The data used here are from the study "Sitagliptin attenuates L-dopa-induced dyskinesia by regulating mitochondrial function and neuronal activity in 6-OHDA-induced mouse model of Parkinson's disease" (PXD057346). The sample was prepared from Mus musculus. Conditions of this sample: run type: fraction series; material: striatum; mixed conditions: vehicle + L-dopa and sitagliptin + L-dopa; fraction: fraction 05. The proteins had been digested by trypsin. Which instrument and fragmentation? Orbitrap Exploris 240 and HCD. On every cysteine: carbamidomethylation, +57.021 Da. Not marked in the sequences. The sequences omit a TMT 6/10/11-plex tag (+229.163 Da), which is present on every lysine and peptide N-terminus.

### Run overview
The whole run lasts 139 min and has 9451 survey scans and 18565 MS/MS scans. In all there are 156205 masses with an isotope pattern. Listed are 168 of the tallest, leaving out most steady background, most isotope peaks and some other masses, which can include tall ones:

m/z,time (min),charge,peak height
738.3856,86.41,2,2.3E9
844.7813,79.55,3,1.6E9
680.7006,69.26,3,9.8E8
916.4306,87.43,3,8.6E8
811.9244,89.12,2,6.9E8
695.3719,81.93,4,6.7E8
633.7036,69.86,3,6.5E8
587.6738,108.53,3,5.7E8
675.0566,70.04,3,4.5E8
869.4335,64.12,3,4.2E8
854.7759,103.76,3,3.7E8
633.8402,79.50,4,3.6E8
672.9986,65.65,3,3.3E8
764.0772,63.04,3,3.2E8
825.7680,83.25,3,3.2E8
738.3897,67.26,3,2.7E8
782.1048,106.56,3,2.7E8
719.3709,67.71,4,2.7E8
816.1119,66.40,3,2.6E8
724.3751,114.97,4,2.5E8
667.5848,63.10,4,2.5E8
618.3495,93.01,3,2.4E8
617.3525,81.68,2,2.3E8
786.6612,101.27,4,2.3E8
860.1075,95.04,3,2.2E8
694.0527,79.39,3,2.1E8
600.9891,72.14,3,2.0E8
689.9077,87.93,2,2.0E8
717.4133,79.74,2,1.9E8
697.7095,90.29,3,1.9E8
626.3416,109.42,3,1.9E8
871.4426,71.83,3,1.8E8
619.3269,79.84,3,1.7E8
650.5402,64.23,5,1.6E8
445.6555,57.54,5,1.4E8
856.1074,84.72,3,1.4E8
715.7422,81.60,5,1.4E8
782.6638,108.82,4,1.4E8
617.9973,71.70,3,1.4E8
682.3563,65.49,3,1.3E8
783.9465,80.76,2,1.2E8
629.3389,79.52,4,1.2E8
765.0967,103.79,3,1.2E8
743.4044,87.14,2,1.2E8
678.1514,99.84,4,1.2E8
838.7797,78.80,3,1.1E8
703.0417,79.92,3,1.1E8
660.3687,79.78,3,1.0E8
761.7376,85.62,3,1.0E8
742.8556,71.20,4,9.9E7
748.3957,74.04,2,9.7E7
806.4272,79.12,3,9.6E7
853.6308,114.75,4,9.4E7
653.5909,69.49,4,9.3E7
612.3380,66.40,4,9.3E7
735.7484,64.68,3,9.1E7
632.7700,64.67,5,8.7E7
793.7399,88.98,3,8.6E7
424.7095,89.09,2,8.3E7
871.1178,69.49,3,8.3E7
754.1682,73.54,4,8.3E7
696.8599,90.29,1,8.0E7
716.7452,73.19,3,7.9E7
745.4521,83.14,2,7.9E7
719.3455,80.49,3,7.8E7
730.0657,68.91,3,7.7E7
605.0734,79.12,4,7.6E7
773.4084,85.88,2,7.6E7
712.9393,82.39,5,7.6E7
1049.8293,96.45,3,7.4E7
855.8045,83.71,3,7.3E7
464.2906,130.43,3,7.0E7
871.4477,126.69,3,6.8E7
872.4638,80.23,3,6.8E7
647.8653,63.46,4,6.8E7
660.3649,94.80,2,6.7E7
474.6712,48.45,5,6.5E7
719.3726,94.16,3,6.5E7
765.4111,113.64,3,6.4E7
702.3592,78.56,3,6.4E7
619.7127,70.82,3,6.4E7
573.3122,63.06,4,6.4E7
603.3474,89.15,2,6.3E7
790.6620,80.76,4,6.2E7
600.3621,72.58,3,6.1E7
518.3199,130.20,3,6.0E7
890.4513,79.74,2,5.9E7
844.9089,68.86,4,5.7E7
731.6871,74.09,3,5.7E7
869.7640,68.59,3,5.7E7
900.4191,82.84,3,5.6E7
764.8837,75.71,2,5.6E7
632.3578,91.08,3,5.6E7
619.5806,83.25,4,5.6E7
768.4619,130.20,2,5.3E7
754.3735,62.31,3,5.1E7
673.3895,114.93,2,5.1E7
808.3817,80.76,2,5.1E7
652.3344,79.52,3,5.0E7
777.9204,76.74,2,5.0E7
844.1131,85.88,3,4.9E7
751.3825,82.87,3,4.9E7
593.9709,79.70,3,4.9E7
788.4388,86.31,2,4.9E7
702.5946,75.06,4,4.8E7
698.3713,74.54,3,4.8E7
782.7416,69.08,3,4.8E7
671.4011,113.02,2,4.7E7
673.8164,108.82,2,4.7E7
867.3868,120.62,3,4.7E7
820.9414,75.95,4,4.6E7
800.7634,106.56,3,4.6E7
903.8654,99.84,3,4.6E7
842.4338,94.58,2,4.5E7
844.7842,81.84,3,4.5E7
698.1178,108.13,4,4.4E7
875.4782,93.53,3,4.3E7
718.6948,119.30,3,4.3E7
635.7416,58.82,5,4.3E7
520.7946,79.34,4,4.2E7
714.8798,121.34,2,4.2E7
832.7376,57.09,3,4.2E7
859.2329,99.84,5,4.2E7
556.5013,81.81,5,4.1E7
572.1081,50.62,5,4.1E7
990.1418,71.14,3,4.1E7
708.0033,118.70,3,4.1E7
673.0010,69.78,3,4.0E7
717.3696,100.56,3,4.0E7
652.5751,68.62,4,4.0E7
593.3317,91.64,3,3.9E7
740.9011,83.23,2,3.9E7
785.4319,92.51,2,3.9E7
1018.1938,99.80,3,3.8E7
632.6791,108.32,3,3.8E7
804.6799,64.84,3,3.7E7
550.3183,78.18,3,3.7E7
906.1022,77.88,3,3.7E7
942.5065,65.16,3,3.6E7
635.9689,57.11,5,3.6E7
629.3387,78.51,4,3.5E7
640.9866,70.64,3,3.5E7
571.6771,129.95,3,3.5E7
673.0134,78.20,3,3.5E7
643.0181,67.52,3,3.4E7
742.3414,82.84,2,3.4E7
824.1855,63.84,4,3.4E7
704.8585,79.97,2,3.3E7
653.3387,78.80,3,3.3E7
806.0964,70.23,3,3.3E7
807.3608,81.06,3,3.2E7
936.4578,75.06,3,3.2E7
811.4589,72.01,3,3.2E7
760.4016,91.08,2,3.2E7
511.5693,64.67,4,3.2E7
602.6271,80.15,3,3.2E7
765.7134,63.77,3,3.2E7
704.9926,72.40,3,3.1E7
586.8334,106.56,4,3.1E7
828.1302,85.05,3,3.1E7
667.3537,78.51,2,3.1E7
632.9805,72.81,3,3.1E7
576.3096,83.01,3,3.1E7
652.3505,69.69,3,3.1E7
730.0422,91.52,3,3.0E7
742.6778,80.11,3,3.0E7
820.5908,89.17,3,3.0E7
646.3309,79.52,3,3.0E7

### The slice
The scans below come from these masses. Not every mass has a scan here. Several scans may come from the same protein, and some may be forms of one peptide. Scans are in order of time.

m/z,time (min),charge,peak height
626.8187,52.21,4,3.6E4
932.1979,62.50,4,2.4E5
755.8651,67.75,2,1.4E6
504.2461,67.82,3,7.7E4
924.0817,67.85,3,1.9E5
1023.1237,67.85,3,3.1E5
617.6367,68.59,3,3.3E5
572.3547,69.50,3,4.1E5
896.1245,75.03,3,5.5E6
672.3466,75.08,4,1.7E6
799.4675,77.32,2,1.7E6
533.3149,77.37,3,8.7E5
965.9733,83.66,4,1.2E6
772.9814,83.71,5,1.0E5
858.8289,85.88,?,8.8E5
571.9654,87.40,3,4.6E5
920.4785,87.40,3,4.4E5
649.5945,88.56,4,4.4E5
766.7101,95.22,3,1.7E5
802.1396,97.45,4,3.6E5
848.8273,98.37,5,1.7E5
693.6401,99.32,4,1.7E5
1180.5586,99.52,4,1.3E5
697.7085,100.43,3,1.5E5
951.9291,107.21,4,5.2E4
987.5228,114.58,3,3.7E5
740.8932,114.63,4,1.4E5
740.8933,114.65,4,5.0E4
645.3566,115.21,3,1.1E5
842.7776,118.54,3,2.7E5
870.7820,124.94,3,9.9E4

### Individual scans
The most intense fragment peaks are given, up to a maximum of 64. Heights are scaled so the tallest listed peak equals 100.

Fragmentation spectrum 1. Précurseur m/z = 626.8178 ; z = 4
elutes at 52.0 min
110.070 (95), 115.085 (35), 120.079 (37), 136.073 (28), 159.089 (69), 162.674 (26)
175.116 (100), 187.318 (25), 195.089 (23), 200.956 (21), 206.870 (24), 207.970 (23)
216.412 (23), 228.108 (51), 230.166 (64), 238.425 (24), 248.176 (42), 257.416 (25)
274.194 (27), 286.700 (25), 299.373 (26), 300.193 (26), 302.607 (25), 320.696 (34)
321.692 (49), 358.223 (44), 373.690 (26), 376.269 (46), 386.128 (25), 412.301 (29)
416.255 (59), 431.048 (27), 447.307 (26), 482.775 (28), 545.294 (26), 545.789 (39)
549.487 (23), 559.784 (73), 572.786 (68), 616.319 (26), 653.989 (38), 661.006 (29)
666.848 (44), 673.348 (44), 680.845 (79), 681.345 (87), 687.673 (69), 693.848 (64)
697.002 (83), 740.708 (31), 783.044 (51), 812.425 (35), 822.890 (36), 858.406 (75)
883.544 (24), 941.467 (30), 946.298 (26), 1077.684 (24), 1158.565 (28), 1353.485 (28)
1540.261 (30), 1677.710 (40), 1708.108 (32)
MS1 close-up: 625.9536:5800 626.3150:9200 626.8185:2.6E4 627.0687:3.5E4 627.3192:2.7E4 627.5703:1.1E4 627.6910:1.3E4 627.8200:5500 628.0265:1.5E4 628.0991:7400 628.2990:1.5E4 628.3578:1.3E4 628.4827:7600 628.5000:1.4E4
Assignments:
* 175.116 = y1
* 681.345 = b9++ 13C
* 697.002 = b14+++
* 680.845 = b9++
* 858.406 = y13++
* 559.784 = b7++
* 159.089 = immonium W
* 572.786 = y8++
* 693.848 = y10++
* 230.166 = tag ion
* 416.255 = y3
* 321.692 = b3++
* 358.223 = b1
* 673.348 = y5
* 653.989 = b13+++
* 120.079 = immonium F
* 822.890 = y12++
* 812.425 = y6-NH3
* 941.467 = y7-NH3
* 616.319 = b8++
* 545.294 = y4
Peptide matches:
- QQRFAEELEWERQEIQR (99%)

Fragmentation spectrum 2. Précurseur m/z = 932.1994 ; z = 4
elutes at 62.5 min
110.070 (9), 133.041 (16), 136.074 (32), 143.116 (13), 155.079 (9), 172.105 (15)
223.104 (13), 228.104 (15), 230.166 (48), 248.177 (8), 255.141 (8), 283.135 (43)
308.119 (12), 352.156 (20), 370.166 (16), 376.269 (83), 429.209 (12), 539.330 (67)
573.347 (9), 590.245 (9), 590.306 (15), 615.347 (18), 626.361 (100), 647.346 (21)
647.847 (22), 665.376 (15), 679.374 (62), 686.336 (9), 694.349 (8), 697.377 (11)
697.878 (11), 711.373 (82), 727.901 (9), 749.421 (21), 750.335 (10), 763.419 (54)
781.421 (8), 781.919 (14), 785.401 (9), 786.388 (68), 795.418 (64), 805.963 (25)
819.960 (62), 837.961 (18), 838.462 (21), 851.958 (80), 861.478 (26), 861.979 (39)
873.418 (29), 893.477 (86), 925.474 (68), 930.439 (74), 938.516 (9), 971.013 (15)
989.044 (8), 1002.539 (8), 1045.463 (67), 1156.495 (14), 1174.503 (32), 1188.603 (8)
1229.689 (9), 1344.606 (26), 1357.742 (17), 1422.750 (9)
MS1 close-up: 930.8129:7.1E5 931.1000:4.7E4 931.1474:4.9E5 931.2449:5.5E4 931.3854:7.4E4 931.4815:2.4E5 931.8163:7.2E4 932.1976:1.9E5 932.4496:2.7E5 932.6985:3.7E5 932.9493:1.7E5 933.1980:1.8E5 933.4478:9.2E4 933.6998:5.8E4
Assignments:
* 626.361 = y3
* 376.269 = y1
* 711.373 = b8++
* 851.958 = b11++
* 930.439 = y6
* 925.474 = b12++
* 786.388 = y4
* 1045.463 = y7
* 539.330 = y2
* 795.418 = b10++
* 230.166 = tag ion
* 283.135 = internal-PGQ
* 1174.503 = y8
* 136.074 = immonium Y
* 873.418 = y5
* 1344.606 = y10
* 647.847 = b7++ 13C
* 647.346 = b7++
* 1357.742 = b8-CH4SO
* 133.041 = immonium C(cam)
* 370.166 = internal-PGQS
* 590.306 = b3
* 1156.495 = y8-H2O
* 429.209 = internal-PAIM[Oxidation]
* 308.119 = internal-SYG
* 750.335 = b4
* 1229.689 = b7-CH4SO
* 155.079 = internal-PG
* 590.245 = internal-PGQSYG
* 686.336 = b4-CH4SO
* 573.347 = internal-SKQ
* 785.401 = b5-CH4SO
Peptide matches:
- M[Oxidation]NVCVSKQPAIM[Oxidation]PGQSYGLEDGSCSYK (99%)

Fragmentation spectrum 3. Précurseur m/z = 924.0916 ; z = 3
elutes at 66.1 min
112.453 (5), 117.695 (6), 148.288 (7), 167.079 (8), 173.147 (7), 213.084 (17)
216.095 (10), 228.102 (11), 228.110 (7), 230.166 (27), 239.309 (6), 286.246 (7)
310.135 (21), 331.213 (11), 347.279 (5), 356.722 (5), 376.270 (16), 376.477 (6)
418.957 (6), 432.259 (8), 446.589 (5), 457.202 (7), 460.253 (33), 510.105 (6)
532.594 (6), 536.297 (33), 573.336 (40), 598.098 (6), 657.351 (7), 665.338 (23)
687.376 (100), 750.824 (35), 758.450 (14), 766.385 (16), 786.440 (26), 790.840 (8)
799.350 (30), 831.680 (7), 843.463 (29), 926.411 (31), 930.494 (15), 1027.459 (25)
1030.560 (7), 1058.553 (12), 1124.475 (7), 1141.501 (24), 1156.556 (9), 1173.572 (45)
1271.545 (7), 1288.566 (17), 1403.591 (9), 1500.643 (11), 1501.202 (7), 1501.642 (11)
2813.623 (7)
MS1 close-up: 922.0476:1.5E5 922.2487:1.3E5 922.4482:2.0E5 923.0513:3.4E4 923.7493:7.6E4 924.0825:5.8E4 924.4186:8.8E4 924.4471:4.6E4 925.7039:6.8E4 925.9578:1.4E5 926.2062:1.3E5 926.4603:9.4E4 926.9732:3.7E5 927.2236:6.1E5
Assignments:
* 687.376 = b4
* 1173.572 = b9
* 573.336 = b3
* 750.824 = y10++
* 460.253 = b2
* 536.297 = y2
* 926.411 = y5
* 799.350 = y11++
* 843.463 = b6
* 230.166 = tag ion
* 786.440 = b5
* 1027.459 = y6
* 1141.501 = y7
* 665.338 = y3
* 310.135 = internal-DPP
* 213.084 = internal-DP
* 1288.566 = y8
* 376.270 = y1
* 766.385 = y4
* 930.494 = b7
* 758.450 = a5
* 1058.553 = b8
* 331.213 = b1
* 1501.642 = y10 13C
* 1500.643 = y10
* 216.095 = internal-SQ
* 1403.591 = y9
* 1156.556 = b9-NH3
* 790.840 = y11-NH3++
* 432.259 = a2
* 1271.545 = y8-NH3
* 1030.560 = a8
* 457.202 = internal-PPN[Deamidated]F
* 1124.475 = y7-NH3
Peptide matches:
- TELNVGSQDPPN[Deamidated]FNTCTECK (99%)

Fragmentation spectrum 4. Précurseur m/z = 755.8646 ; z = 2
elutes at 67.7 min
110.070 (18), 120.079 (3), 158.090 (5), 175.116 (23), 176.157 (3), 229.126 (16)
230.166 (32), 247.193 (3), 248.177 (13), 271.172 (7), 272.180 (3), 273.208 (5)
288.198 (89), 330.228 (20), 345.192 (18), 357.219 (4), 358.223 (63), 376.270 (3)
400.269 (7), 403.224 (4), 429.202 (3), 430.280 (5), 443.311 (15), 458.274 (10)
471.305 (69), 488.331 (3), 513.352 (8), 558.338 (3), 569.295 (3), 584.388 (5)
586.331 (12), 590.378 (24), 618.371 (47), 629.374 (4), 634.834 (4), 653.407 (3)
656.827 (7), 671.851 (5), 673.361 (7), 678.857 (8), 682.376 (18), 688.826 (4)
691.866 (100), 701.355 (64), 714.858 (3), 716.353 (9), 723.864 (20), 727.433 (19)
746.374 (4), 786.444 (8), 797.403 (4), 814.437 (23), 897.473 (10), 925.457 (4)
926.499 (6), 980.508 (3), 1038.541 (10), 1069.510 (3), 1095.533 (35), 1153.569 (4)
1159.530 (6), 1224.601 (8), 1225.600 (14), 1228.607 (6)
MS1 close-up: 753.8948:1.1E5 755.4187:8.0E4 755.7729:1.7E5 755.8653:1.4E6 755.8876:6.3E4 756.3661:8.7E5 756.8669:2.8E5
Assignments:
* 288.198 = y2
* 701.355 = b4
* 230.166 = tag ion
* 814.437 = b5
* 175.116 = y1
* 723.864 = parent-CH4SO++
* 345.192 = b1
* 586.331 = b3
* 897.473 = b6-CH4SO
* 458.274 = b2
* 786.444 = a5
* 673.361 = a4
* 271.172 = y2-NH3
* 1159.530 = b8-CH4SO
* 430.280 = a2
* 158.090 = y1-NH3
* 746.374 = y6-CH4SO
* 403.224 = y3
* 558.338 = a3
Peptide matches:
- DLQDLM[Oxidation]M[Oxidation]DLR (99%)

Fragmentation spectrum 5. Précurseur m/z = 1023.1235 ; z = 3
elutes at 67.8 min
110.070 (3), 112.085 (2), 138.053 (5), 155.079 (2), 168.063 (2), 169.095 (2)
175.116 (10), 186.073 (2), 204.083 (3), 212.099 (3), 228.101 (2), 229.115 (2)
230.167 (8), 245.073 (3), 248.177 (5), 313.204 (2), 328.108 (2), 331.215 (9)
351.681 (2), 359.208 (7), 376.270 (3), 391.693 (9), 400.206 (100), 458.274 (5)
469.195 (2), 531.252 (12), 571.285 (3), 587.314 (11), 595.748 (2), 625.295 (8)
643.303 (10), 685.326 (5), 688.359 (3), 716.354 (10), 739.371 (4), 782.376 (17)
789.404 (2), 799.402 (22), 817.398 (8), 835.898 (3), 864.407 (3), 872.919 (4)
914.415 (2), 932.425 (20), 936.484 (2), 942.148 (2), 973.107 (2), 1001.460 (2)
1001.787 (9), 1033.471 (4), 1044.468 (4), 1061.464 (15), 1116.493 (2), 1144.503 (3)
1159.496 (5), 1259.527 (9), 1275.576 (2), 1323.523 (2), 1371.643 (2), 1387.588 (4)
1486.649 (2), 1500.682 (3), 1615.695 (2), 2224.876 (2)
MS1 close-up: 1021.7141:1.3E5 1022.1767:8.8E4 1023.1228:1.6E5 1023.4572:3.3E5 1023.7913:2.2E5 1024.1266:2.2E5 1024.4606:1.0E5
Assignments:
* 400.206 = y6++
* 799.402 = y6
* 932.425 = b6
* 782.376 = y6-NH3
* 1061.464 = b7
* 531.252 = y8++
* 587.314 = b3
* 716.354 = b4
* 175.116 = y1
* 1001.787 = parent-CH4SO+++
* 1259.527 = b9-CH4SO
* 391.693 = y6-NH3++
* 331.215 = y2
* 230.167 = tag ion
* 817.398 = b5
* 625.295 = internal-PNQER
* 359.208 = b1
* 685.326 = y5-NH3
* 1159.496 = y9-NH3
* 458.274 = b2
* 1387.588 = b10-CH4SO
* 872.919 = y14++
* 1044.468 = y8-NH3
* 1033.471 = a7
* 212.099 = internal-PN
* 571.285 = y4-NH3
* 864.407 = y14-NH3++
* 245.073 = internal-DE
* 1144.503 = b8-CH4SO
* 1500.682 = y12-NH3
* 688.359 = a4
* 1323.523 = b9
* 1486.649 = b11-CH4SO
* 914.415 = b6-H2O
* 351.681 = y5++
* 469.195 = internal-PNQE
* 313.204 = y2-H2O
* 229.115 = internal-VE
* 1371.643 = y11-NH3
* 112.085 = immonium R-NH3
* 1275.576 = y10
* 1615.695 = b12-CH4SO
* 789.404 = a5
Peptide matches:
- EVEETDEM[Oxidation]DQVELVDFDPNQERR (99%)

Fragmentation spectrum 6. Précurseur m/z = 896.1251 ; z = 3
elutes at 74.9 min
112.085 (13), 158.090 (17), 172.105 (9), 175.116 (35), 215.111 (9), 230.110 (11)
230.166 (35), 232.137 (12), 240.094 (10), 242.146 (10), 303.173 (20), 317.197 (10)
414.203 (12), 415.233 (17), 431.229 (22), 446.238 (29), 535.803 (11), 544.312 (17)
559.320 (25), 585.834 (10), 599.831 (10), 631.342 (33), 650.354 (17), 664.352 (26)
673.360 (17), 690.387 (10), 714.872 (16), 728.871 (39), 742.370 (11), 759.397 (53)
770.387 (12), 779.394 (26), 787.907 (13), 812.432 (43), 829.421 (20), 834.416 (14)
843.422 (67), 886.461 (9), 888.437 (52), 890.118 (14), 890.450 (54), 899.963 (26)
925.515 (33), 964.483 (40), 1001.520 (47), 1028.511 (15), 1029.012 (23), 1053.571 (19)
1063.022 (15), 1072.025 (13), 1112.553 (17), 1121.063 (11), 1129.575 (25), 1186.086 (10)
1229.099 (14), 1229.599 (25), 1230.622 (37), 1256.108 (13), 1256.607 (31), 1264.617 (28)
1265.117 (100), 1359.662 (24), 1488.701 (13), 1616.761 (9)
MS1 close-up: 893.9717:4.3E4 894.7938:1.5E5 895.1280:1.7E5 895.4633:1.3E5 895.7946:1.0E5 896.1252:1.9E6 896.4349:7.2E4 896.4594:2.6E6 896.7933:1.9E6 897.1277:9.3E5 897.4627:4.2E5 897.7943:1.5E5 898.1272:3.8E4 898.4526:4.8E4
Assignments:
* 843.422 = b12++
* 890.450 = parent-NH3+++
* 759.397 = y7
* 888.437 = y8
* 1001.520 = y9
* 812.432 = b5-NH3
* 964.483 = b14++
* 728.871 = b10++
* 1230.622 = y11
* 175.116 = y1
* 230.166 = tag ion
* 631.342 = y6
* 925.515 = b6-NH3
* 446.238 = b2
* 899.963 = b13++
* 664.352 = b9++
* 779.394 = b11++
* 1129.575 = y10
* 559.320 = b3
* 1359.662 = y12
* 1029.012 = b15++ 13C
* 431.229 = y4
* 303.173 = y3
* 1053.571 = b7-NH3
* 673.360 = b4
* 1112.553 = y10-NH3
* 158.090 = y1-NH3
* 544.312 = y5
* 415.233 = b5++
* 1028.511 = b15++
* 1063.022 = b16-H2O++
* 890.118 = parent-H2O+++
* 834.416 = b12-H2O++
* 1488.701 = y13
* 112.085 = immonium R-NH3
* 1072.025 = b16++
* 770.387 = b11-H2O++
* 232.137 = y2
* 414.203 = y4-NH3
* 742.370 = y7-NH3
* 535.803 = b7++
* 230.110 = internal-TQ
* 1121.063 = y19++
* 317.197 = b1
* 599.831 = b8++
* 242.146 = internal-LQ
* 1616.761 = y14
* 215.111 = y2-NH3
Peptide matches:
- SELNRLQQEETQLEQSIQAGR (99%)

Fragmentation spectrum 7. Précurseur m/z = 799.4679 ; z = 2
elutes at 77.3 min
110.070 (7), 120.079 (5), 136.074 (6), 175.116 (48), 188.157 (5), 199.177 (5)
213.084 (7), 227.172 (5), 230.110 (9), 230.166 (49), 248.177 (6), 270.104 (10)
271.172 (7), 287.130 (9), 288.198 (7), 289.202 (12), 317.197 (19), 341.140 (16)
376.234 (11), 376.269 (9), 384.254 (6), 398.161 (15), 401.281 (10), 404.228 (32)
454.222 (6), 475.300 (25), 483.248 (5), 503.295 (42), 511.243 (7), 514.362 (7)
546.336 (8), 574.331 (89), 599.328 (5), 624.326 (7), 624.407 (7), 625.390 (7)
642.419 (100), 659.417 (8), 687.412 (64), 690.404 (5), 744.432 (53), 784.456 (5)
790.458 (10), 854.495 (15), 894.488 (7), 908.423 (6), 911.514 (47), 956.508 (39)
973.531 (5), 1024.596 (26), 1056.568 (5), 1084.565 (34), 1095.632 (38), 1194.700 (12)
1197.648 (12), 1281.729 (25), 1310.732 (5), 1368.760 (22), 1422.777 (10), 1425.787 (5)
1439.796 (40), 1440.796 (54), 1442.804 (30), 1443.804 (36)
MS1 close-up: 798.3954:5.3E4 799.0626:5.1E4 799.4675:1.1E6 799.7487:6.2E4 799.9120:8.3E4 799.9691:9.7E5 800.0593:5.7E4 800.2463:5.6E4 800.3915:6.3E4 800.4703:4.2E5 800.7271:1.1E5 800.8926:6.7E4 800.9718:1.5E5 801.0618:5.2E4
Assignments:
* 642.419 = y5
* 574.331 = b4
* 687.412 = b5
* 744.432 = b6
* 230.166 = tag ion
* 175.116 = y1
* 911.514 = y8
* 503.295 = b3
* 956.508 = b8
* 1095.632 = y10
* 1084.565 = b9
* 404.228 = b2
* 1024.596 = y9
* 1281.729 = y12
* 475.300 = a3
* 317.197 = b1
* 341.140 = internal-PDQ
* 398.161 = internal-GPDQ
* 854.495 = y7
* 289.202 = a1
* 1197.648 = b10
* 1194.700 = y11
* 376.234 = a2
* 270.104 = internal-GPD
* 401.281 = y3
* 790.458 = parent-H2O++
* 546.336 = a4
* 659.417 = a5
* 213.084 = internal-PD
* 271.172 = y2-NH3
* 288.198 = y2
* 894.488 = y8-NH3
* 625.390 = y5-NH3
* 514.362 = y4
* 384.254 = y3-NH3
* 454.222 = internal-PDQI
* 199.177 = internal-IL-CO
* 1056.568 = a9
* 227.172 = internal-IL
* 1310.732 = b11
Peptide matches:
- SSVALGPDQILLR (99%)

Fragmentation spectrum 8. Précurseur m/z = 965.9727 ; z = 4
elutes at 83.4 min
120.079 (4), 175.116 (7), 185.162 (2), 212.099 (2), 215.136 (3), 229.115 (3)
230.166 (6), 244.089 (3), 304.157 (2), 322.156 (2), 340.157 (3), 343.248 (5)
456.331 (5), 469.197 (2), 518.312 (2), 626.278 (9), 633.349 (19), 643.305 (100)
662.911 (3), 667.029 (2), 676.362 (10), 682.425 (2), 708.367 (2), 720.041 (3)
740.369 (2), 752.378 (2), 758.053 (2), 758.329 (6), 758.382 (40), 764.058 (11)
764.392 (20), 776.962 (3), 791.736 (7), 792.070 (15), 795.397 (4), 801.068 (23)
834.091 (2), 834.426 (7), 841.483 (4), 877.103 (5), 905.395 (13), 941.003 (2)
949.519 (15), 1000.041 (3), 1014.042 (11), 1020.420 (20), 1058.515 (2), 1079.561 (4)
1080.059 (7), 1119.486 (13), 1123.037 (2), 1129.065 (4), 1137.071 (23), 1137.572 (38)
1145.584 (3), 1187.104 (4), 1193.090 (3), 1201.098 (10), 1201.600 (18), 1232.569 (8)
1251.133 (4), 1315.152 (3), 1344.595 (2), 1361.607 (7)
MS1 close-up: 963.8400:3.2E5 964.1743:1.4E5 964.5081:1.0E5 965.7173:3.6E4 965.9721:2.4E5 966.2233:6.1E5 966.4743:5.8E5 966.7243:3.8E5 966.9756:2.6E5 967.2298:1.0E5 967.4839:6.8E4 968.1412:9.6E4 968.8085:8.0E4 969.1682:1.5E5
Assignments:
* 643.305 = y5
* 758.382 = b15+++
* 1137.572 = b15++ 13C
* 1137.071 = b15++
* 801.068 = b16+++
* 1020.420 = y8
* 633.349 = b12+++
* 1201.600 = b16++ 13C
* 949.519 = b12++
* 905.395 = y7
* 1119.486 = y9
* 1014.042 = b13++
* 1201.098 = b16++
* 676.362 = b13+++
* 626.278 = y5-NH3
* 1232.569 = y10
* 175.116 = y1
* 1080.059 = b14++ 13C
* 1361.607 = y11
* 230.166 = tag ion
* 758.329 = y6
* 456.331 = b2
* 343.248 = b1
* 877.103 = b18+++
* 841.483 = b10++
* 120.079 = immonium F
* 1079.561 = b14++
* 720.041 = b14+++
* 776.962 = b9++
* 1315.152 = b18++
* 662.911 = b7++
* 244.089 = internal-DQ
* 340.157 = internal-PNQ
* 229.115 = internal-EV
* 518.312 = b9+++
* 941.003 = b12-NH3++
* 212.099 = internal-PN
* 1344.595 = y11-NH3
* 322.156 = y5++
* 469.197 = internal-PNQE
* 682.425 = b4
* 834.091 = b17+++
* 304.157 = y2
Peptide matches:
- LLPERKEVEETDEMDQVELVDFDPNQER (99%)

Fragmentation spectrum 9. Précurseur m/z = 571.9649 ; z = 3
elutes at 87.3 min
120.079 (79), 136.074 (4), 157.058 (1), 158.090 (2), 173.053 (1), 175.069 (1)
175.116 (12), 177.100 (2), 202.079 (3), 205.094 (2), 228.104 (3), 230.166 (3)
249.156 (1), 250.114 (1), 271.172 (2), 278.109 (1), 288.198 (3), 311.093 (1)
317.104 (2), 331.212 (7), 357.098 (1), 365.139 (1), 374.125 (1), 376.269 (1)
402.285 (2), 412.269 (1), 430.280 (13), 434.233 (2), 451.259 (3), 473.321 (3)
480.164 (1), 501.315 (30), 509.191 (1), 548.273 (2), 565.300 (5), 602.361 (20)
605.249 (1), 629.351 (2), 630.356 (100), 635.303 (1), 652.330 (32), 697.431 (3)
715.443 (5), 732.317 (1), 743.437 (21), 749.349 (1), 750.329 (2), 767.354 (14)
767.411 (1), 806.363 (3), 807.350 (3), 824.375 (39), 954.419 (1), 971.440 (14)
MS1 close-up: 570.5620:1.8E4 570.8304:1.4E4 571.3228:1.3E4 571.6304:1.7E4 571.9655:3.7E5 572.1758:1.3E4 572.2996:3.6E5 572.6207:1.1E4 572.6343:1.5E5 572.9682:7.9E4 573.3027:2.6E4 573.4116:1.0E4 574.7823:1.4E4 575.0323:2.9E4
Assignments:
* 630.356 = b4
* 120.079 = immonium F
* 824.375 = y7
* 652.330 = y5
* 501.315 = b3
* 743.437 = b5
* 602.361 = a4
* 767.354 = y6
* 971.440 = y8
* 430.280 = b2
* 175.116 = y1
* 331.212 = b1
* 565.300 = y4
* 715.443 = a5
* 136.074 = immonium Y
* 230.166 = tag ion
* 451.259 = y3
* 806.363 = y7-H2O
* 288.198 = y2
* 807.350 = y7-NH3
* 473.321 = a3
* 202.079 = internal-SN
* 177.100 = internal-FG-CO
* 548.273 = y4-NH3
* 271.172 = y2-NH3
* 750.329 = y6-NH3
* 402.285 = a2
* 434.233 = y3-NH3
* 205.094 = internal-FG
* 317.104 = internal-N[Deamidated]SN
* 158.090 = y1-NH3
* 412.269 = b2-H2O
* 250.114 = internal-NY-CO
* 278.109 = internal-NY
* 365.139 = internal-SNY
* 954.419 = y8-NH3
* 635.303 = y5-NH3
* 374.125 = internal-GN[Deamidated]SN
* 173.053 = internal-GN[Deamidated]
* 480.164 = internal-N[Deamidated]SNY
* 749.349 = y6-H2O
Peptide matches:
- TVAEIFGN[Deamidated]SNYLR (99%)

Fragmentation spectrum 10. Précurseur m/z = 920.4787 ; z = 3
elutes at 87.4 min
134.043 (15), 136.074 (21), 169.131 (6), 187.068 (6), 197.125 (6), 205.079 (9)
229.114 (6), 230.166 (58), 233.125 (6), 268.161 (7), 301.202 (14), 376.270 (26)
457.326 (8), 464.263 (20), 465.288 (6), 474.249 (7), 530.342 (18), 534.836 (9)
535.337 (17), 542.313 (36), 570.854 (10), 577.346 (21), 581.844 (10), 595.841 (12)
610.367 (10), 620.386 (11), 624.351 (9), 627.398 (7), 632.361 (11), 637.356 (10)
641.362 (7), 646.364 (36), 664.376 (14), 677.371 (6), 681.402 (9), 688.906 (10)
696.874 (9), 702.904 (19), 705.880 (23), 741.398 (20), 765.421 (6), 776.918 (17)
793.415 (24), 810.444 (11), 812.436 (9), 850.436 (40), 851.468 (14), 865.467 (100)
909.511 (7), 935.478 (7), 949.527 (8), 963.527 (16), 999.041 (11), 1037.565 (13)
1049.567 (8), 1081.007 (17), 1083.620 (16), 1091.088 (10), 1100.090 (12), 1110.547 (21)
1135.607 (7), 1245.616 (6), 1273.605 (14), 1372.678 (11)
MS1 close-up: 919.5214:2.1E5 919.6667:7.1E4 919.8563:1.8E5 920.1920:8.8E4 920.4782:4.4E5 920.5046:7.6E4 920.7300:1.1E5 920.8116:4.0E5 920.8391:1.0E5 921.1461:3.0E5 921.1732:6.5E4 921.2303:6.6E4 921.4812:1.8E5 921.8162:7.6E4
Assignments:
* 865.467 = b11++
* 230.166 = tag ion
* 850.436 = b6
* 646.364 = b4-H2O
* 793.415 = b5
* 136.074 = immonium Y
* 1110.547 = b8
* 577.346 = b3
* 464.263 = b2
* 963.527 = b13++
* 134.043 = y1
* 1273.605 = b9
* 301.202 = b1
* 664.376 = b4
* 1100.090 = b16++
* 999.041 = b14++
* 620.386 = internal-YVK
* 1372.678 = b10
* 1091.088 = b16-H2O++
* 205.079 = y2
* 1049.567 = b15++
* 457.326 = internal-VK
* 1135.607 = b17++
* 268.161 = internal-PVA
* 1245.616 = a9
* 765.421 = a5
* 187.068 = y2-H2O
* 169.131 = internal-PV-CO
* 229.114 = internal-VE
* 197.125 = internal-PV
Peptide matches:
- AYLSEGPYYVKPVATTAVEGAD (99%)

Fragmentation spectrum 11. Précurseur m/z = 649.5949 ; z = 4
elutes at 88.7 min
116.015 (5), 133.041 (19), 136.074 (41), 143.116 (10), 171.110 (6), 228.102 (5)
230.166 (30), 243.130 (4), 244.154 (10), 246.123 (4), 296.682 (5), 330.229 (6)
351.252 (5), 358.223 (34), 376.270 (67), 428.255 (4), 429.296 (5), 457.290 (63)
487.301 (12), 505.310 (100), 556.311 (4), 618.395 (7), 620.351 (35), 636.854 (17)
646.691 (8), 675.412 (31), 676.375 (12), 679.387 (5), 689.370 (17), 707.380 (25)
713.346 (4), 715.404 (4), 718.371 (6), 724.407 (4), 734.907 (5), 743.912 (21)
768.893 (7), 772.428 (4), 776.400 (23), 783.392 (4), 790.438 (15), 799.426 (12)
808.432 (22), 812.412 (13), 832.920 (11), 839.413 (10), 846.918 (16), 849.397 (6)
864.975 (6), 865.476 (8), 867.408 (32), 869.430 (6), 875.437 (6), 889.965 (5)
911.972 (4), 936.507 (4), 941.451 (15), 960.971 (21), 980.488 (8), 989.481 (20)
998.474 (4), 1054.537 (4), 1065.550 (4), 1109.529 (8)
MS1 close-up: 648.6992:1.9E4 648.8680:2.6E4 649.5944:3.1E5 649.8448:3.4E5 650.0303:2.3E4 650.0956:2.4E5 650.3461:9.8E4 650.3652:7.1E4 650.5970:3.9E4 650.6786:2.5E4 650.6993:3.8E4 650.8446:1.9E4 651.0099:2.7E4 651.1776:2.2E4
Assignments:
* 505.310 = y2
* 376.270 = y1
* 457.290 = b2
* 136.074 = immonium Y
* 620.351 = b3
* 358.223 = b1
* 867.408 = b5
* 675.412 = y4
* 230.166 = tag ion
* 707.380 = b4
* 808.432 = y12++
* 743.912 = y11++
* 960.971 = b14++
* 989.481 = b15++
* 133.041 = immonium C(cam)
* 689.370 = b4-H2O
* 846.918 = b12++
* 790.438 = y5
* 799.426 = y12-H2O++
* 487.301 = y2-H2O
* 244.154 = y2-H2O++
* 143.116 = internal-GL-CO
* 839.413 = a5
* 980.488 = b6
* 865.476 = y13++ 13C
* 1109.529 = b7
* 618.395 = y3
* 849.397 = b5-H2O
* 718.371 = b10++
* 864.975 = y13++
* 330.229 = a1
* 171.110 = internal-GL
* 429.296 = a2
* 734.907 = y11-H2O++
* 679.387 = a4
* 772.428 = y5-H2O
* 243.130 = internal-LE
* 715.404 = y10++
Peptide matches:
- QVYSCLEGLREQLDGLEK (99%)

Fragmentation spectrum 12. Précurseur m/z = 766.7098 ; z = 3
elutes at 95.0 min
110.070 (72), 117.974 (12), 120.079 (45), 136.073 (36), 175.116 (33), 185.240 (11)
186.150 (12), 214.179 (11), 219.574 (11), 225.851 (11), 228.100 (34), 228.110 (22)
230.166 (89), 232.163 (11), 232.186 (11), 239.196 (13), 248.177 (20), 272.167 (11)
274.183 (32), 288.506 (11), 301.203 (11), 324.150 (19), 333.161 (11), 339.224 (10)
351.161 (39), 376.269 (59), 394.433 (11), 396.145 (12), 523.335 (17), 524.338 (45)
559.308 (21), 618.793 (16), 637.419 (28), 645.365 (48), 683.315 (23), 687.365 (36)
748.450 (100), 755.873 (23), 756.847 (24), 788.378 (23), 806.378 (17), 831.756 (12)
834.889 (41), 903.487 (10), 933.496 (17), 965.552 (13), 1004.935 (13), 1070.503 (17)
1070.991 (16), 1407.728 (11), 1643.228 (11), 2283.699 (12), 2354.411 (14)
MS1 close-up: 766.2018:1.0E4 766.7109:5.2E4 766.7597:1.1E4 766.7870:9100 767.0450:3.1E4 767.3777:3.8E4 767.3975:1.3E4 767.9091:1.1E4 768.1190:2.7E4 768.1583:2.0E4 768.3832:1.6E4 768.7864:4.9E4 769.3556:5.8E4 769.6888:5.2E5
Assignments:
* 230.166 = tag ion
* 645.365 = a3
* 120.079 = immonium F
* 834.889 = b11++
* 687.365 = y6
* 136.073 = immonium Y
* 175.116 = y1
* 274.183 = y2
* 756.847 = b9++
* 683.315 = b8++
* 755.873 = y12++
* 788.378 = b4
* 933.496 = y8
* 806.378 = b10++
* 618.793 = b7++
* 301.203 = b1
Peptide matches:
- AWWDRYEEFVGLNEVR (99%)

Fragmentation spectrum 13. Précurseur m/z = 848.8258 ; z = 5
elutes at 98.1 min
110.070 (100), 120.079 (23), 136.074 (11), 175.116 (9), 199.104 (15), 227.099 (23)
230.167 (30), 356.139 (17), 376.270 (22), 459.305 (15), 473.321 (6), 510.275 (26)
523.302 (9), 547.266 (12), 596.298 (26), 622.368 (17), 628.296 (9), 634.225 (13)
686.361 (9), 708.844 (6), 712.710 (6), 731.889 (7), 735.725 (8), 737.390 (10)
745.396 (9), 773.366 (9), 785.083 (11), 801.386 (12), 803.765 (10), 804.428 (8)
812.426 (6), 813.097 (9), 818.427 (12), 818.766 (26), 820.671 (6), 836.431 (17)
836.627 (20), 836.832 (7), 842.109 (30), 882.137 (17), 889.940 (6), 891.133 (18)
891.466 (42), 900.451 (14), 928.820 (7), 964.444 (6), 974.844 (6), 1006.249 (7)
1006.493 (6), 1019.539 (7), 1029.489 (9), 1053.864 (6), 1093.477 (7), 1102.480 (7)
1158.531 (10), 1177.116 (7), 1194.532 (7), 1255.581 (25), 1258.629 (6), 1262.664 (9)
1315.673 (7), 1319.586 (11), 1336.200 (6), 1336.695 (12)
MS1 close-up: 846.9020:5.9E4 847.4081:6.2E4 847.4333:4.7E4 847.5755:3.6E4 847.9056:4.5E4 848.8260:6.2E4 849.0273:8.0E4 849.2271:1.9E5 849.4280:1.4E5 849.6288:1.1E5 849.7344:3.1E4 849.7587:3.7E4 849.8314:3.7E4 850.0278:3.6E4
Assignments:
* 110.070 = immonium H
* 891.466 = b18+++ 13C
* 230.167 = tag ion
* 842.109 = b17+++
* 818.766 = b16+++ 13C
* 596.298 = b7++
* 510.275 = b5++
* 1255.581 = y8-CH4SO
* 120.079 = immonium F
* 376.270 = y1
* 891.133 = b18+++
* 622.368 = y3-CH4SO
* 356.139 = internal-PEE
* 459.305 = y2-CH4SO
* 900.451 = y5-CH4SO
* 634.225 = internal-PEEYD
* 801.386 = y4
* 818.427 = b16+++
* 1336.695 = b18++ 13C
* 547.266 = b3
* 1319.586 = y8
* 136.074 = immonium Y
* 737.390 = y4-CH4SO
* 1158.531 = y7-CH4SO
* 523.302 = y2
* 686.361 = y3
* 1262.664 = b17++
* 1029.489 = y6-CH4SO
* 735.725 = b14+++
* 1019.539 = b5
* 928.820 = b19+++
* 1336.200 = b18++
* 964.444 = y5
Peptide matches:
- MADKDGDLIATKEEFTAFLHPEEYDYM[Oxidation]K (90%)

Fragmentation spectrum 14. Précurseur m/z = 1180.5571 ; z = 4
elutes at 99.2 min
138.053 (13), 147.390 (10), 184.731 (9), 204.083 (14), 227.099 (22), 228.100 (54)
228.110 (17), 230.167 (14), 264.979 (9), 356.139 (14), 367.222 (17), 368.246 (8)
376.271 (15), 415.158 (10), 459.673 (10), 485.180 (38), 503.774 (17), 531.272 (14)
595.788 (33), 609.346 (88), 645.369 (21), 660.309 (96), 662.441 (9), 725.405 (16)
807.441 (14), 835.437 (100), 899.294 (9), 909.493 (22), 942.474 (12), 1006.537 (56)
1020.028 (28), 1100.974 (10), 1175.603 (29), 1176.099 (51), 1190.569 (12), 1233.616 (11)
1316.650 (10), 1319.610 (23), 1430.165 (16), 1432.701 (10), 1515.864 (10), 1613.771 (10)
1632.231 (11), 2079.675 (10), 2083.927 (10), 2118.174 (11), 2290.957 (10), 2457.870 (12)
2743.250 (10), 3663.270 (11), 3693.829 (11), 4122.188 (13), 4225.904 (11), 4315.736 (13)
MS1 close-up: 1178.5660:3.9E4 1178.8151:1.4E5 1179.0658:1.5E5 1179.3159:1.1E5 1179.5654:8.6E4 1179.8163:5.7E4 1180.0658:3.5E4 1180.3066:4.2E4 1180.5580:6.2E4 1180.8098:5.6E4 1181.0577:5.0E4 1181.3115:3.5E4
Assignments:
* 835.437 = b5
* 660.309 = b9++
* 609.346 = b3
* 1006.537 = y6
* 1176.099 = y18++ 13C
* 485.180 = internal-EPEE
* 595.788 = b8++
* 1175.603 = y18++
* 1020.028 = y15++
* 1319.610 = b9
* 227.099 = internal-EP
* 909.493 = y5
* 367.222 = b1
* 503.774 = y6++
* 725.405 = y3
* 376.271 = y1
* 356.139 = internal-EPE
* 531.272 = b7++
* 230.167 = tag ion
* 807.441 = a5
* 1190.569 = b8
* 1432.701 = b10
Peptide matches:
- HLEPEPEEEIIAEDYDDDPVDYEATRIEGLPPSWYK via the M+1 peak (90%)

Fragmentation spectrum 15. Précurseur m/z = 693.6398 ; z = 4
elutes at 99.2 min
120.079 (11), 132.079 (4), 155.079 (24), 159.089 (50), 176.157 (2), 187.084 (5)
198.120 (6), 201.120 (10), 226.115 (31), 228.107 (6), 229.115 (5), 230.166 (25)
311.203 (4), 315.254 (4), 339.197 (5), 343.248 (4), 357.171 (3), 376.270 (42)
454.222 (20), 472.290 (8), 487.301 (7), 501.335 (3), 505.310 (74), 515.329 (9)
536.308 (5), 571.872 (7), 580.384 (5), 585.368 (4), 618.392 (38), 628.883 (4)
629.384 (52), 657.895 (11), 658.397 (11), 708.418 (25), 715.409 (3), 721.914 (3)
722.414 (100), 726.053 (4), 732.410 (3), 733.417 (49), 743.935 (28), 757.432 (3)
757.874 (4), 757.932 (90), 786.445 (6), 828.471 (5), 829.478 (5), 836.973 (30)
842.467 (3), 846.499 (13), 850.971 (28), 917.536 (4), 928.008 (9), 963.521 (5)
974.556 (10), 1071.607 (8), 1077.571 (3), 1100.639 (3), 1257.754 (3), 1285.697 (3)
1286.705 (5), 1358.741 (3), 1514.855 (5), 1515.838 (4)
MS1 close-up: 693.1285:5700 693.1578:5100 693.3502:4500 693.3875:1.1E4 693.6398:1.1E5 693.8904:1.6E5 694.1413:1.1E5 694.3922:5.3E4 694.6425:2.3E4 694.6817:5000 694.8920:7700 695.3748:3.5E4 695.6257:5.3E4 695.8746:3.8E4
Assignments:
* 722.414 = b9++
* 757.932 = b10++
* 505.310 = y2
* 629.384 = b7++
* 159.089 = immonium W
* 733.417 = y4
* 376.270 = y1
* 618.392 = y3
* 226.115 = internal-PGA
* 850.971 = b11++
* 230.166 = tag ion
* 155.079 = internal-PG
* 454.222 = internal-PGALD
* 846.499 = y5
* 658.397 = b8++ 13C
* 657.895 = b8++
* 201.120 = internal-LS
* 974.556 = y7
* 515.329 = b5++
* 928.008 = b13++
* 1071.607 = y8
* 472.290 = b2
* 571.872 = b6++
* 487.301 = y2-H2O
* 829.478 = y5-NH3
* 536.308 = y8++
* 339.197 = internal-PGAL
* 1514.855 = b10
* 229.115 = internal-LD
* 963.521 = b14++
* 315.254 = a1
* 917.536 = y6
* 343.248 = b1
* 585.368 = b3
* 715.409 = y4-H2O
* 357.171 = internal-GALD
* 1077.571 = b16++
* 1257.754 = b7
Peptide matches:
- IELSKLDGEAWPGALDIEK (99%)

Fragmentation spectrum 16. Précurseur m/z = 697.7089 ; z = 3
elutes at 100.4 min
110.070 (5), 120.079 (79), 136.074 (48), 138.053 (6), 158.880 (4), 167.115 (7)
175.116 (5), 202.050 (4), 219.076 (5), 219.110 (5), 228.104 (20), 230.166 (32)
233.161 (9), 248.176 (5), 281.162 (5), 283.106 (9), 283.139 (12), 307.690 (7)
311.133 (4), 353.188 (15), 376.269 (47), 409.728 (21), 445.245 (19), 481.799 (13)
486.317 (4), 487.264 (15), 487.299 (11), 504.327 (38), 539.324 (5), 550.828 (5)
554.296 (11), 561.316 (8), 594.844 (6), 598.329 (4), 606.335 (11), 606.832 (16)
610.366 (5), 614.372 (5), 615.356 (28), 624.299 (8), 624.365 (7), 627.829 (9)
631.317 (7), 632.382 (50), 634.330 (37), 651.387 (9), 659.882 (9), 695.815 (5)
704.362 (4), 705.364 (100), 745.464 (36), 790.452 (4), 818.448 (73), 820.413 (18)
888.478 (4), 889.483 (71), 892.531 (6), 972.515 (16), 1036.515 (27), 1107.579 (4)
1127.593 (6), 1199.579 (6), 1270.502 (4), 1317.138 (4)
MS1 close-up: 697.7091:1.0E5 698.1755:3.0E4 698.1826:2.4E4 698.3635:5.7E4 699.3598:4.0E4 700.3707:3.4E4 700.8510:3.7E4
Assignments:
* 705.364 = b4
* 120.079 = immonium F
* 818.448 = b5
* 889.483 = b6
* 632.382 = y3
* 136.074 = immonium Y
* 376.269 = y1
* 504.327 = y2
* 634.330 = b3
* 745.464 = y4
* 230.166 = tag ion
* 615.356 = y3-NH3
* 1036.515 = b7
* 972.515 = b7-CH4SO
* 487.264 = b2
* 283.139 = internal-YF-CO
* 606.335 = a3
* 487.299 = y2-NH3
* 892.531 = y5
* 1199.579 = b8
* 614.372 = y3-H2O
* 219.076 = internal-AM[Oxidation]
* 219.110 = internal-FA
* 486.317 = y2-H2O
* 790.452 = a5
* 311.133 = internal-YF
Peptide matches:
- EQFALAM[Oxidation]YFIQQK (99%)

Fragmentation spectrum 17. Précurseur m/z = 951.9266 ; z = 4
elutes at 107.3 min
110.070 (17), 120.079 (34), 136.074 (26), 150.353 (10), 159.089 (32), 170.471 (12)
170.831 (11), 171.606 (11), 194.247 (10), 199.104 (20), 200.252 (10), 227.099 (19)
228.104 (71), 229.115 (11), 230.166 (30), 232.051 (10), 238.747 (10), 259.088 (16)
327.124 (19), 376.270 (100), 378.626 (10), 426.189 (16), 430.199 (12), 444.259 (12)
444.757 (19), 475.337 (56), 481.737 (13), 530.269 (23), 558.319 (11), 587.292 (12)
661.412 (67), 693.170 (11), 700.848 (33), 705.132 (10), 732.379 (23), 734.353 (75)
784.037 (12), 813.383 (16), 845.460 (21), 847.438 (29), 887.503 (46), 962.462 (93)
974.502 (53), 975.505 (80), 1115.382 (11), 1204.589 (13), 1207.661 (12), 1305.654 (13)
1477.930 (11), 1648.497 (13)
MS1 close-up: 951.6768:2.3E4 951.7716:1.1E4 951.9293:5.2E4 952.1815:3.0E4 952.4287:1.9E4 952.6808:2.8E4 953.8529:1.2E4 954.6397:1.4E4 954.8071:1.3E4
Assignments:
* 376.270 = y1
* 962.462 = b7
* 734.353 = b5
* 661.412 = y3
* 475.337 = y2
* 887.503 = y5
* 120.079 = immonium F
* 159.089 = immonium W
* 230.166 = tag ion
* 847.438 = b6
* 136.074 = immonium Y
* 530.269 = b3
* 199.104 = internal-EP-CO
* 444.757 = y5++ 13C
* 227.099 = internal-EP
* 110.070 = immonium H
* 813.383 = y12++
* 259.088 = internal-EE
* 1204.589 = b9
* 587.292 = b4
* 444.259 = y5++
* 229.115 = internal-ID
Peptide matches:
- NADGFIDLEEYIGDM[Oxidation]YSHDGNADEPEWVK via the M+1 peak (85%)

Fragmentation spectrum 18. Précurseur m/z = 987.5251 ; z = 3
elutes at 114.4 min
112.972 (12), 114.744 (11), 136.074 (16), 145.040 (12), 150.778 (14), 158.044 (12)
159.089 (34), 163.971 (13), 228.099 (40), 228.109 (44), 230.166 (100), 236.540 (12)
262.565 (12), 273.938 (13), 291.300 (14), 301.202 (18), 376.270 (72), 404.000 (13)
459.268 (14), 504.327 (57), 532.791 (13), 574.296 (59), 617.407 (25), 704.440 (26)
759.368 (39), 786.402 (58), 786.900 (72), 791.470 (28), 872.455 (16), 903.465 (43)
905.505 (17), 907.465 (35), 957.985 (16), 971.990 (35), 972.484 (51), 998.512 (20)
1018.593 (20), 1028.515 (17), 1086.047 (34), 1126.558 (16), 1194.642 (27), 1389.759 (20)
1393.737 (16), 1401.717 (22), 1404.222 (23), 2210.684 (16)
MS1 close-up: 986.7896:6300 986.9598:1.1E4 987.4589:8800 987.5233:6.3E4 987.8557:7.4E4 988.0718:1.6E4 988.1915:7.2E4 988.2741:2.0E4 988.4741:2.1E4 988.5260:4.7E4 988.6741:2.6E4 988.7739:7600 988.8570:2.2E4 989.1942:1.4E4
Assignments:
* 230.166 = tag ion
* 786.900 = b13++ 13C
* 376.270 = y1
* 574.296 = b4
* 786.402 = b13++
* 504.327 = y2
* 972.484 = b16++ 13C
* 759.368 = b6
* 971.990 = b16++
* 907.465 = b15++
* 791.470 = y5
* 704.440 = y4
* 617.407 = y3
* 1018.593 = y7
* 1389.759 = y10
* 301.202 = b1
* 905.505 = y6
* 872.455 = b7
* 1126.558 = b9-NH3
* 459.268 = b3
Peptide matches:
- AASDANLDRLLSDLEELNSSIQK (99%)

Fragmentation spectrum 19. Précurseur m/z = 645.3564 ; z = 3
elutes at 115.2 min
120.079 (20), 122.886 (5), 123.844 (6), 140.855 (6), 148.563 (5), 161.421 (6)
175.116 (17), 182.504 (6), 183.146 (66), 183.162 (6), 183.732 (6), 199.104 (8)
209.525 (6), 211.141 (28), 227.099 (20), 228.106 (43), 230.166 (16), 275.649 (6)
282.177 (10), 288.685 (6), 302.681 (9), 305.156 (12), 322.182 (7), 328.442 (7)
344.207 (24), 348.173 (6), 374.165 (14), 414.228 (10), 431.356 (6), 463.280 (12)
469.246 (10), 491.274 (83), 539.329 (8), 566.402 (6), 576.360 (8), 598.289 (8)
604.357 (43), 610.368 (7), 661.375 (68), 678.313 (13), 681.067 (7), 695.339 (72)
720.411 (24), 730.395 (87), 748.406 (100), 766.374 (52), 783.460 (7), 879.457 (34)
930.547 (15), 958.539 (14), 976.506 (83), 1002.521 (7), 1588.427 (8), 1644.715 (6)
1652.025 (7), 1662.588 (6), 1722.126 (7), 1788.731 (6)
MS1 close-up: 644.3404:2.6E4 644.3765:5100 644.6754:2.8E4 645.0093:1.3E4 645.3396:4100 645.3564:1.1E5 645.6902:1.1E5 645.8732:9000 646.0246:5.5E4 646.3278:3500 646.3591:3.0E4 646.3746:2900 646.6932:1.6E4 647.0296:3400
Assignments:
* 748.406 = b5
* 730.395 = b5-H2O
* 491.274 = b2
* 976.506 = y8
* 695.339 = y5
* 661.375 = b4
* 183.146 = internal-PL-CO
* 766.374 = y6
* 604.357 = b3
* 879.457 = y7
* 211.141 = internal-PL
* 720.411 = a5
* 344.207 = b1
* 120.079 = immonium F
* 227.099 = internal-PE
* 175.116 = y1
* 230.166 = tag ion
* 930.547 = a7
* 374.165 = internal-PEF
* 958.539 = b7
* 678.313 = y5-NH3
* 305.156 = y2-NH3
* 463.280 = a2
* 469.246 = y3
* 282.177 = internal-PLA
* 598.289 = y4
* 199.104 = internal-PE-CO
* 576.360 = a3
* 322.182 = y2
* 348.173 = y5++
Peptide matches:
- NFLGSPLPLAPEFFR (99%)

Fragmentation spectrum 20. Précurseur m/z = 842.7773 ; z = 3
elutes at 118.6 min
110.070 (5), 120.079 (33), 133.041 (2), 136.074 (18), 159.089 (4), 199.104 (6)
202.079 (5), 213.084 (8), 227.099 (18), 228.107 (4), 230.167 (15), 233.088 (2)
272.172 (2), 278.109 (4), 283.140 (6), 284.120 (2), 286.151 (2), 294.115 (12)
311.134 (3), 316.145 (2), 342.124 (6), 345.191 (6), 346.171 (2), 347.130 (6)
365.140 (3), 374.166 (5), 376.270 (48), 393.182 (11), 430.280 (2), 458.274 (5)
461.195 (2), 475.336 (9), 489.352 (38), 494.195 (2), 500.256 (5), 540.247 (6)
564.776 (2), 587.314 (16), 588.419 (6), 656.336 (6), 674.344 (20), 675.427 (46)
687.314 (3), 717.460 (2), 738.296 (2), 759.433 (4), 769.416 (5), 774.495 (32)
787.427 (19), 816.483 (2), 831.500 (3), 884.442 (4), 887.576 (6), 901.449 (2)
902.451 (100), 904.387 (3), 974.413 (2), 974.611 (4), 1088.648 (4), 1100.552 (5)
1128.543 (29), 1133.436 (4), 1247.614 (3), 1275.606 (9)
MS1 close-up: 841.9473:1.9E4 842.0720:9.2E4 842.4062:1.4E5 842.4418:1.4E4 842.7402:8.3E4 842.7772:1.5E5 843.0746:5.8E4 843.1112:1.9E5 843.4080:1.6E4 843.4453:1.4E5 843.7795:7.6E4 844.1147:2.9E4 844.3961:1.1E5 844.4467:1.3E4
Assignments:
* 902.451 = b6
* 376.270 = y1
* 675.427 = y3
* 489.352 = y2
* 120.079 = immonium F
* 774.495 = y4
* 1128.543 = b8
* 674.344 = b4
* 787.427 = b5
* 227.099 = internal-PE
* 136.074 = immonium Y
* 587.314 = b3
* 230.167 = tag ion
* 1275.606 = b9
* 213.084 = internal-DP
* 199.104 = internal-PE-CO
* 656.336 = b4-H2O
* 283.140 = internal-FY-CO
* 342.124 = internal-DPE
* 345.191 = b1
* 347.130 = internal-YNS-H2O
* 887.576 = y5
* 374.166 = internal-PEF
* 202.079 = internal-NS
* 458.274 = b2
* 769.416 = b5-H2O
* 1100.552 = a8
* 159.089 = immonium W
* 759.433 = a5
* 974.611 = y6
* 278.109 = internal-YN
* 884.442 = b6-H2O
* 1088.648 = y7
* 1247.614 = a9
* 365.140 = internal-YNS
* 311.134 = internal-FY
* 738.296 = internal-PEFYNS
* 430.280 = a2
* 316.145 = internal-SID
* 286.151 = internal-VW
Peptide matches:
- DLESIDPEFYNSIVWIK (99%)

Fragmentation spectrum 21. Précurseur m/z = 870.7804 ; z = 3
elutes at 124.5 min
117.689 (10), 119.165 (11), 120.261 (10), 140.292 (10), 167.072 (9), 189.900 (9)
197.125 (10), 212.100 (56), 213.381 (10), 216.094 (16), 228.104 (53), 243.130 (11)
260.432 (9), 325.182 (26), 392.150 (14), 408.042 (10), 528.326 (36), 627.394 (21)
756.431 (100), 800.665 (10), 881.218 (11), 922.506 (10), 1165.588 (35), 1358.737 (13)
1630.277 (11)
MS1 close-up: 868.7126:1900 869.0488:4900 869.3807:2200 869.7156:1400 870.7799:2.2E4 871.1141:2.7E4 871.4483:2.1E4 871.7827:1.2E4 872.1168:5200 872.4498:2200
Assignments: no assignments
Peptide matches: unidentified

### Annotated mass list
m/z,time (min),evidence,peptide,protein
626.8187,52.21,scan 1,QQRFAEELEWERQEIQR,Pclo
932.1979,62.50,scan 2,M[Oxidation]NVCVSKQPAIM[Oxidation]PGQSYGLEDGSCSYK,Hnrnpl
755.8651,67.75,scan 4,DLQDLM[Oxidation]M[Oxidation]DLR,Ccdc51
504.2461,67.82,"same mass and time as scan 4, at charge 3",DLQDLM[Oxidation]M[Oxidation]DLR,Ccdc51
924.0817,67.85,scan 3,TELNVGSQDPPN[Deamidated]FNTCTECK,Pclo
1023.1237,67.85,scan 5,EVEETDEM[Oxidation]DQVELVDFDPNQERR,Dnaja1
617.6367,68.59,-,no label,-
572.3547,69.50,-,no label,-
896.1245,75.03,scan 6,SELNRLQQEETQLEQSIQAGR,Eps15l1
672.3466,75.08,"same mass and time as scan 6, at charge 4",SELNRLQQEETQLEQSIQAGR,Eps15l1
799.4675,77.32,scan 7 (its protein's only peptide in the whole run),SSVALGPDQILLR,Atp8a2 (rests on one peptide)
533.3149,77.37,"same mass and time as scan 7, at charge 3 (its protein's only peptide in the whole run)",SSVALGPDQILLR,Atp8a2 (rests on one peptide)
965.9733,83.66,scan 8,LLPERKEVEETDEMDQVELVDFDPNQER,Dnaja1
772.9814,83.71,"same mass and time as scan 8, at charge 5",LLPERKEVEETDEMDQVELVDFDPNQER,Dnaja1
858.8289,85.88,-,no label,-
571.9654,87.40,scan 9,TVAEIFGN[Deamidated]SNYLR,Psmd5
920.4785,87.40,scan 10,AYLSEGPYYVKPVATTAVEGAD,Psmd5
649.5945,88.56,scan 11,QVYSCLEGLREQLDGLEK,Ccdc51
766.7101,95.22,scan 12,AWWDRYEEFVGLNEVR,Ccdc51
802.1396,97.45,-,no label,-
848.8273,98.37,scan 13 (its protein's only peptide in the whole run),MADKDGDLIATKEEFTAFLHPEEYDYM[Oxidation]K,Calu (rests on one peptide)
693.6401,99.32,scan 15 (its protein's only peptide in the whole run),IELSKLDGEAWPGALDIEK,Wwc2 (rests on one peptide)
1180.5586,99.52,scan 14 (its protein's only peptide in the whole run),HLEPEPEEEIIAEDYDDDPVDYEATRIEGLPPSWYK via the M+1 peak,Pqbp1 (rests on one peptide)
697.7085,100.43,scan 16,EQFALAM[Oxidation]YFIQQK,Eps15l1
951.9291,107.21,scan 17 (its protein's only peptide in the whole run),NADGFIDLEEYIGDM[Oxidation]YSHDGNADEPEWVK via the M+1 peak,Calu (rests on one peptide)
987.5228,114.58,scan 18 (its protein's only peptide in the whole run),AASDANLDRLLSDLEELNSSIQK,Ccdc28a (rests on one peptide)
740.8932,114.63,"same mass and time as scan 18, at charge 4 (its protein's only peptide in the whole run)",AASDANLDRLLSDLEELNSSIQK,Ccdc28a (rests on one peptide)
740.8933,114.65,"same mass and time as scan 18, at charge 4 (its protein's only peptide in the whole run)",AASDANLDRLLSDLEELNSSIQK,Ccdc28a (rests on one peptide)
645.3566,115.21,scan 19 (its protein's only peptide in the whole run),NFLGSPLPLAPEFFR,Brinp3 (rests on one peptide)
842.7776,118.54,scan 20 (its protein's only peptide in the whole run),DLESIDPEFYNSIVWIK,Wwp2 (rests on one peptide)
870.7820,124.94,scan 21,no label,-

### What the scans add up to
- Scans 1 and 3: 2 peptides of Protein piccolo (Pclo, Q9QYX7). These scans cover residues 1002-1021 and 3157-3173 of its 5068 residues.
- Scans 4, 11 and 12: 3 peptides of Mitochondrial potassium channel (Ccdc51, Q3URS9). These scans cover residues 78-93, 258-267 and 307-324 of its 406 residues.
- Scans 5 and 8: 2 peptides of DnaJ homolog subfamily A member 1 (Dnaja1, P63037). These scans cover residues 345-373 of its 397 residues.
- Scans 6 and 16: 2 peptides of Epidermal growth factor receptor substrate 15-like 1 (Eps15l1, Q60902). These scans cover residues 329-341 and 501-521 of its 907 residues.
- Scans 9 and 10: 2 peptides of 26S proteasome non-ATPase regulatory subunit 5 (Psmd5, Q8BJY1). These scans cover residues 468-480 and 483-504 of its 504 residues.
- Scans 13 and 17: 2 peptides of Calumenin (Calu, O35887). These scans cover residues 162-189 and 203-231 of its 315 residues.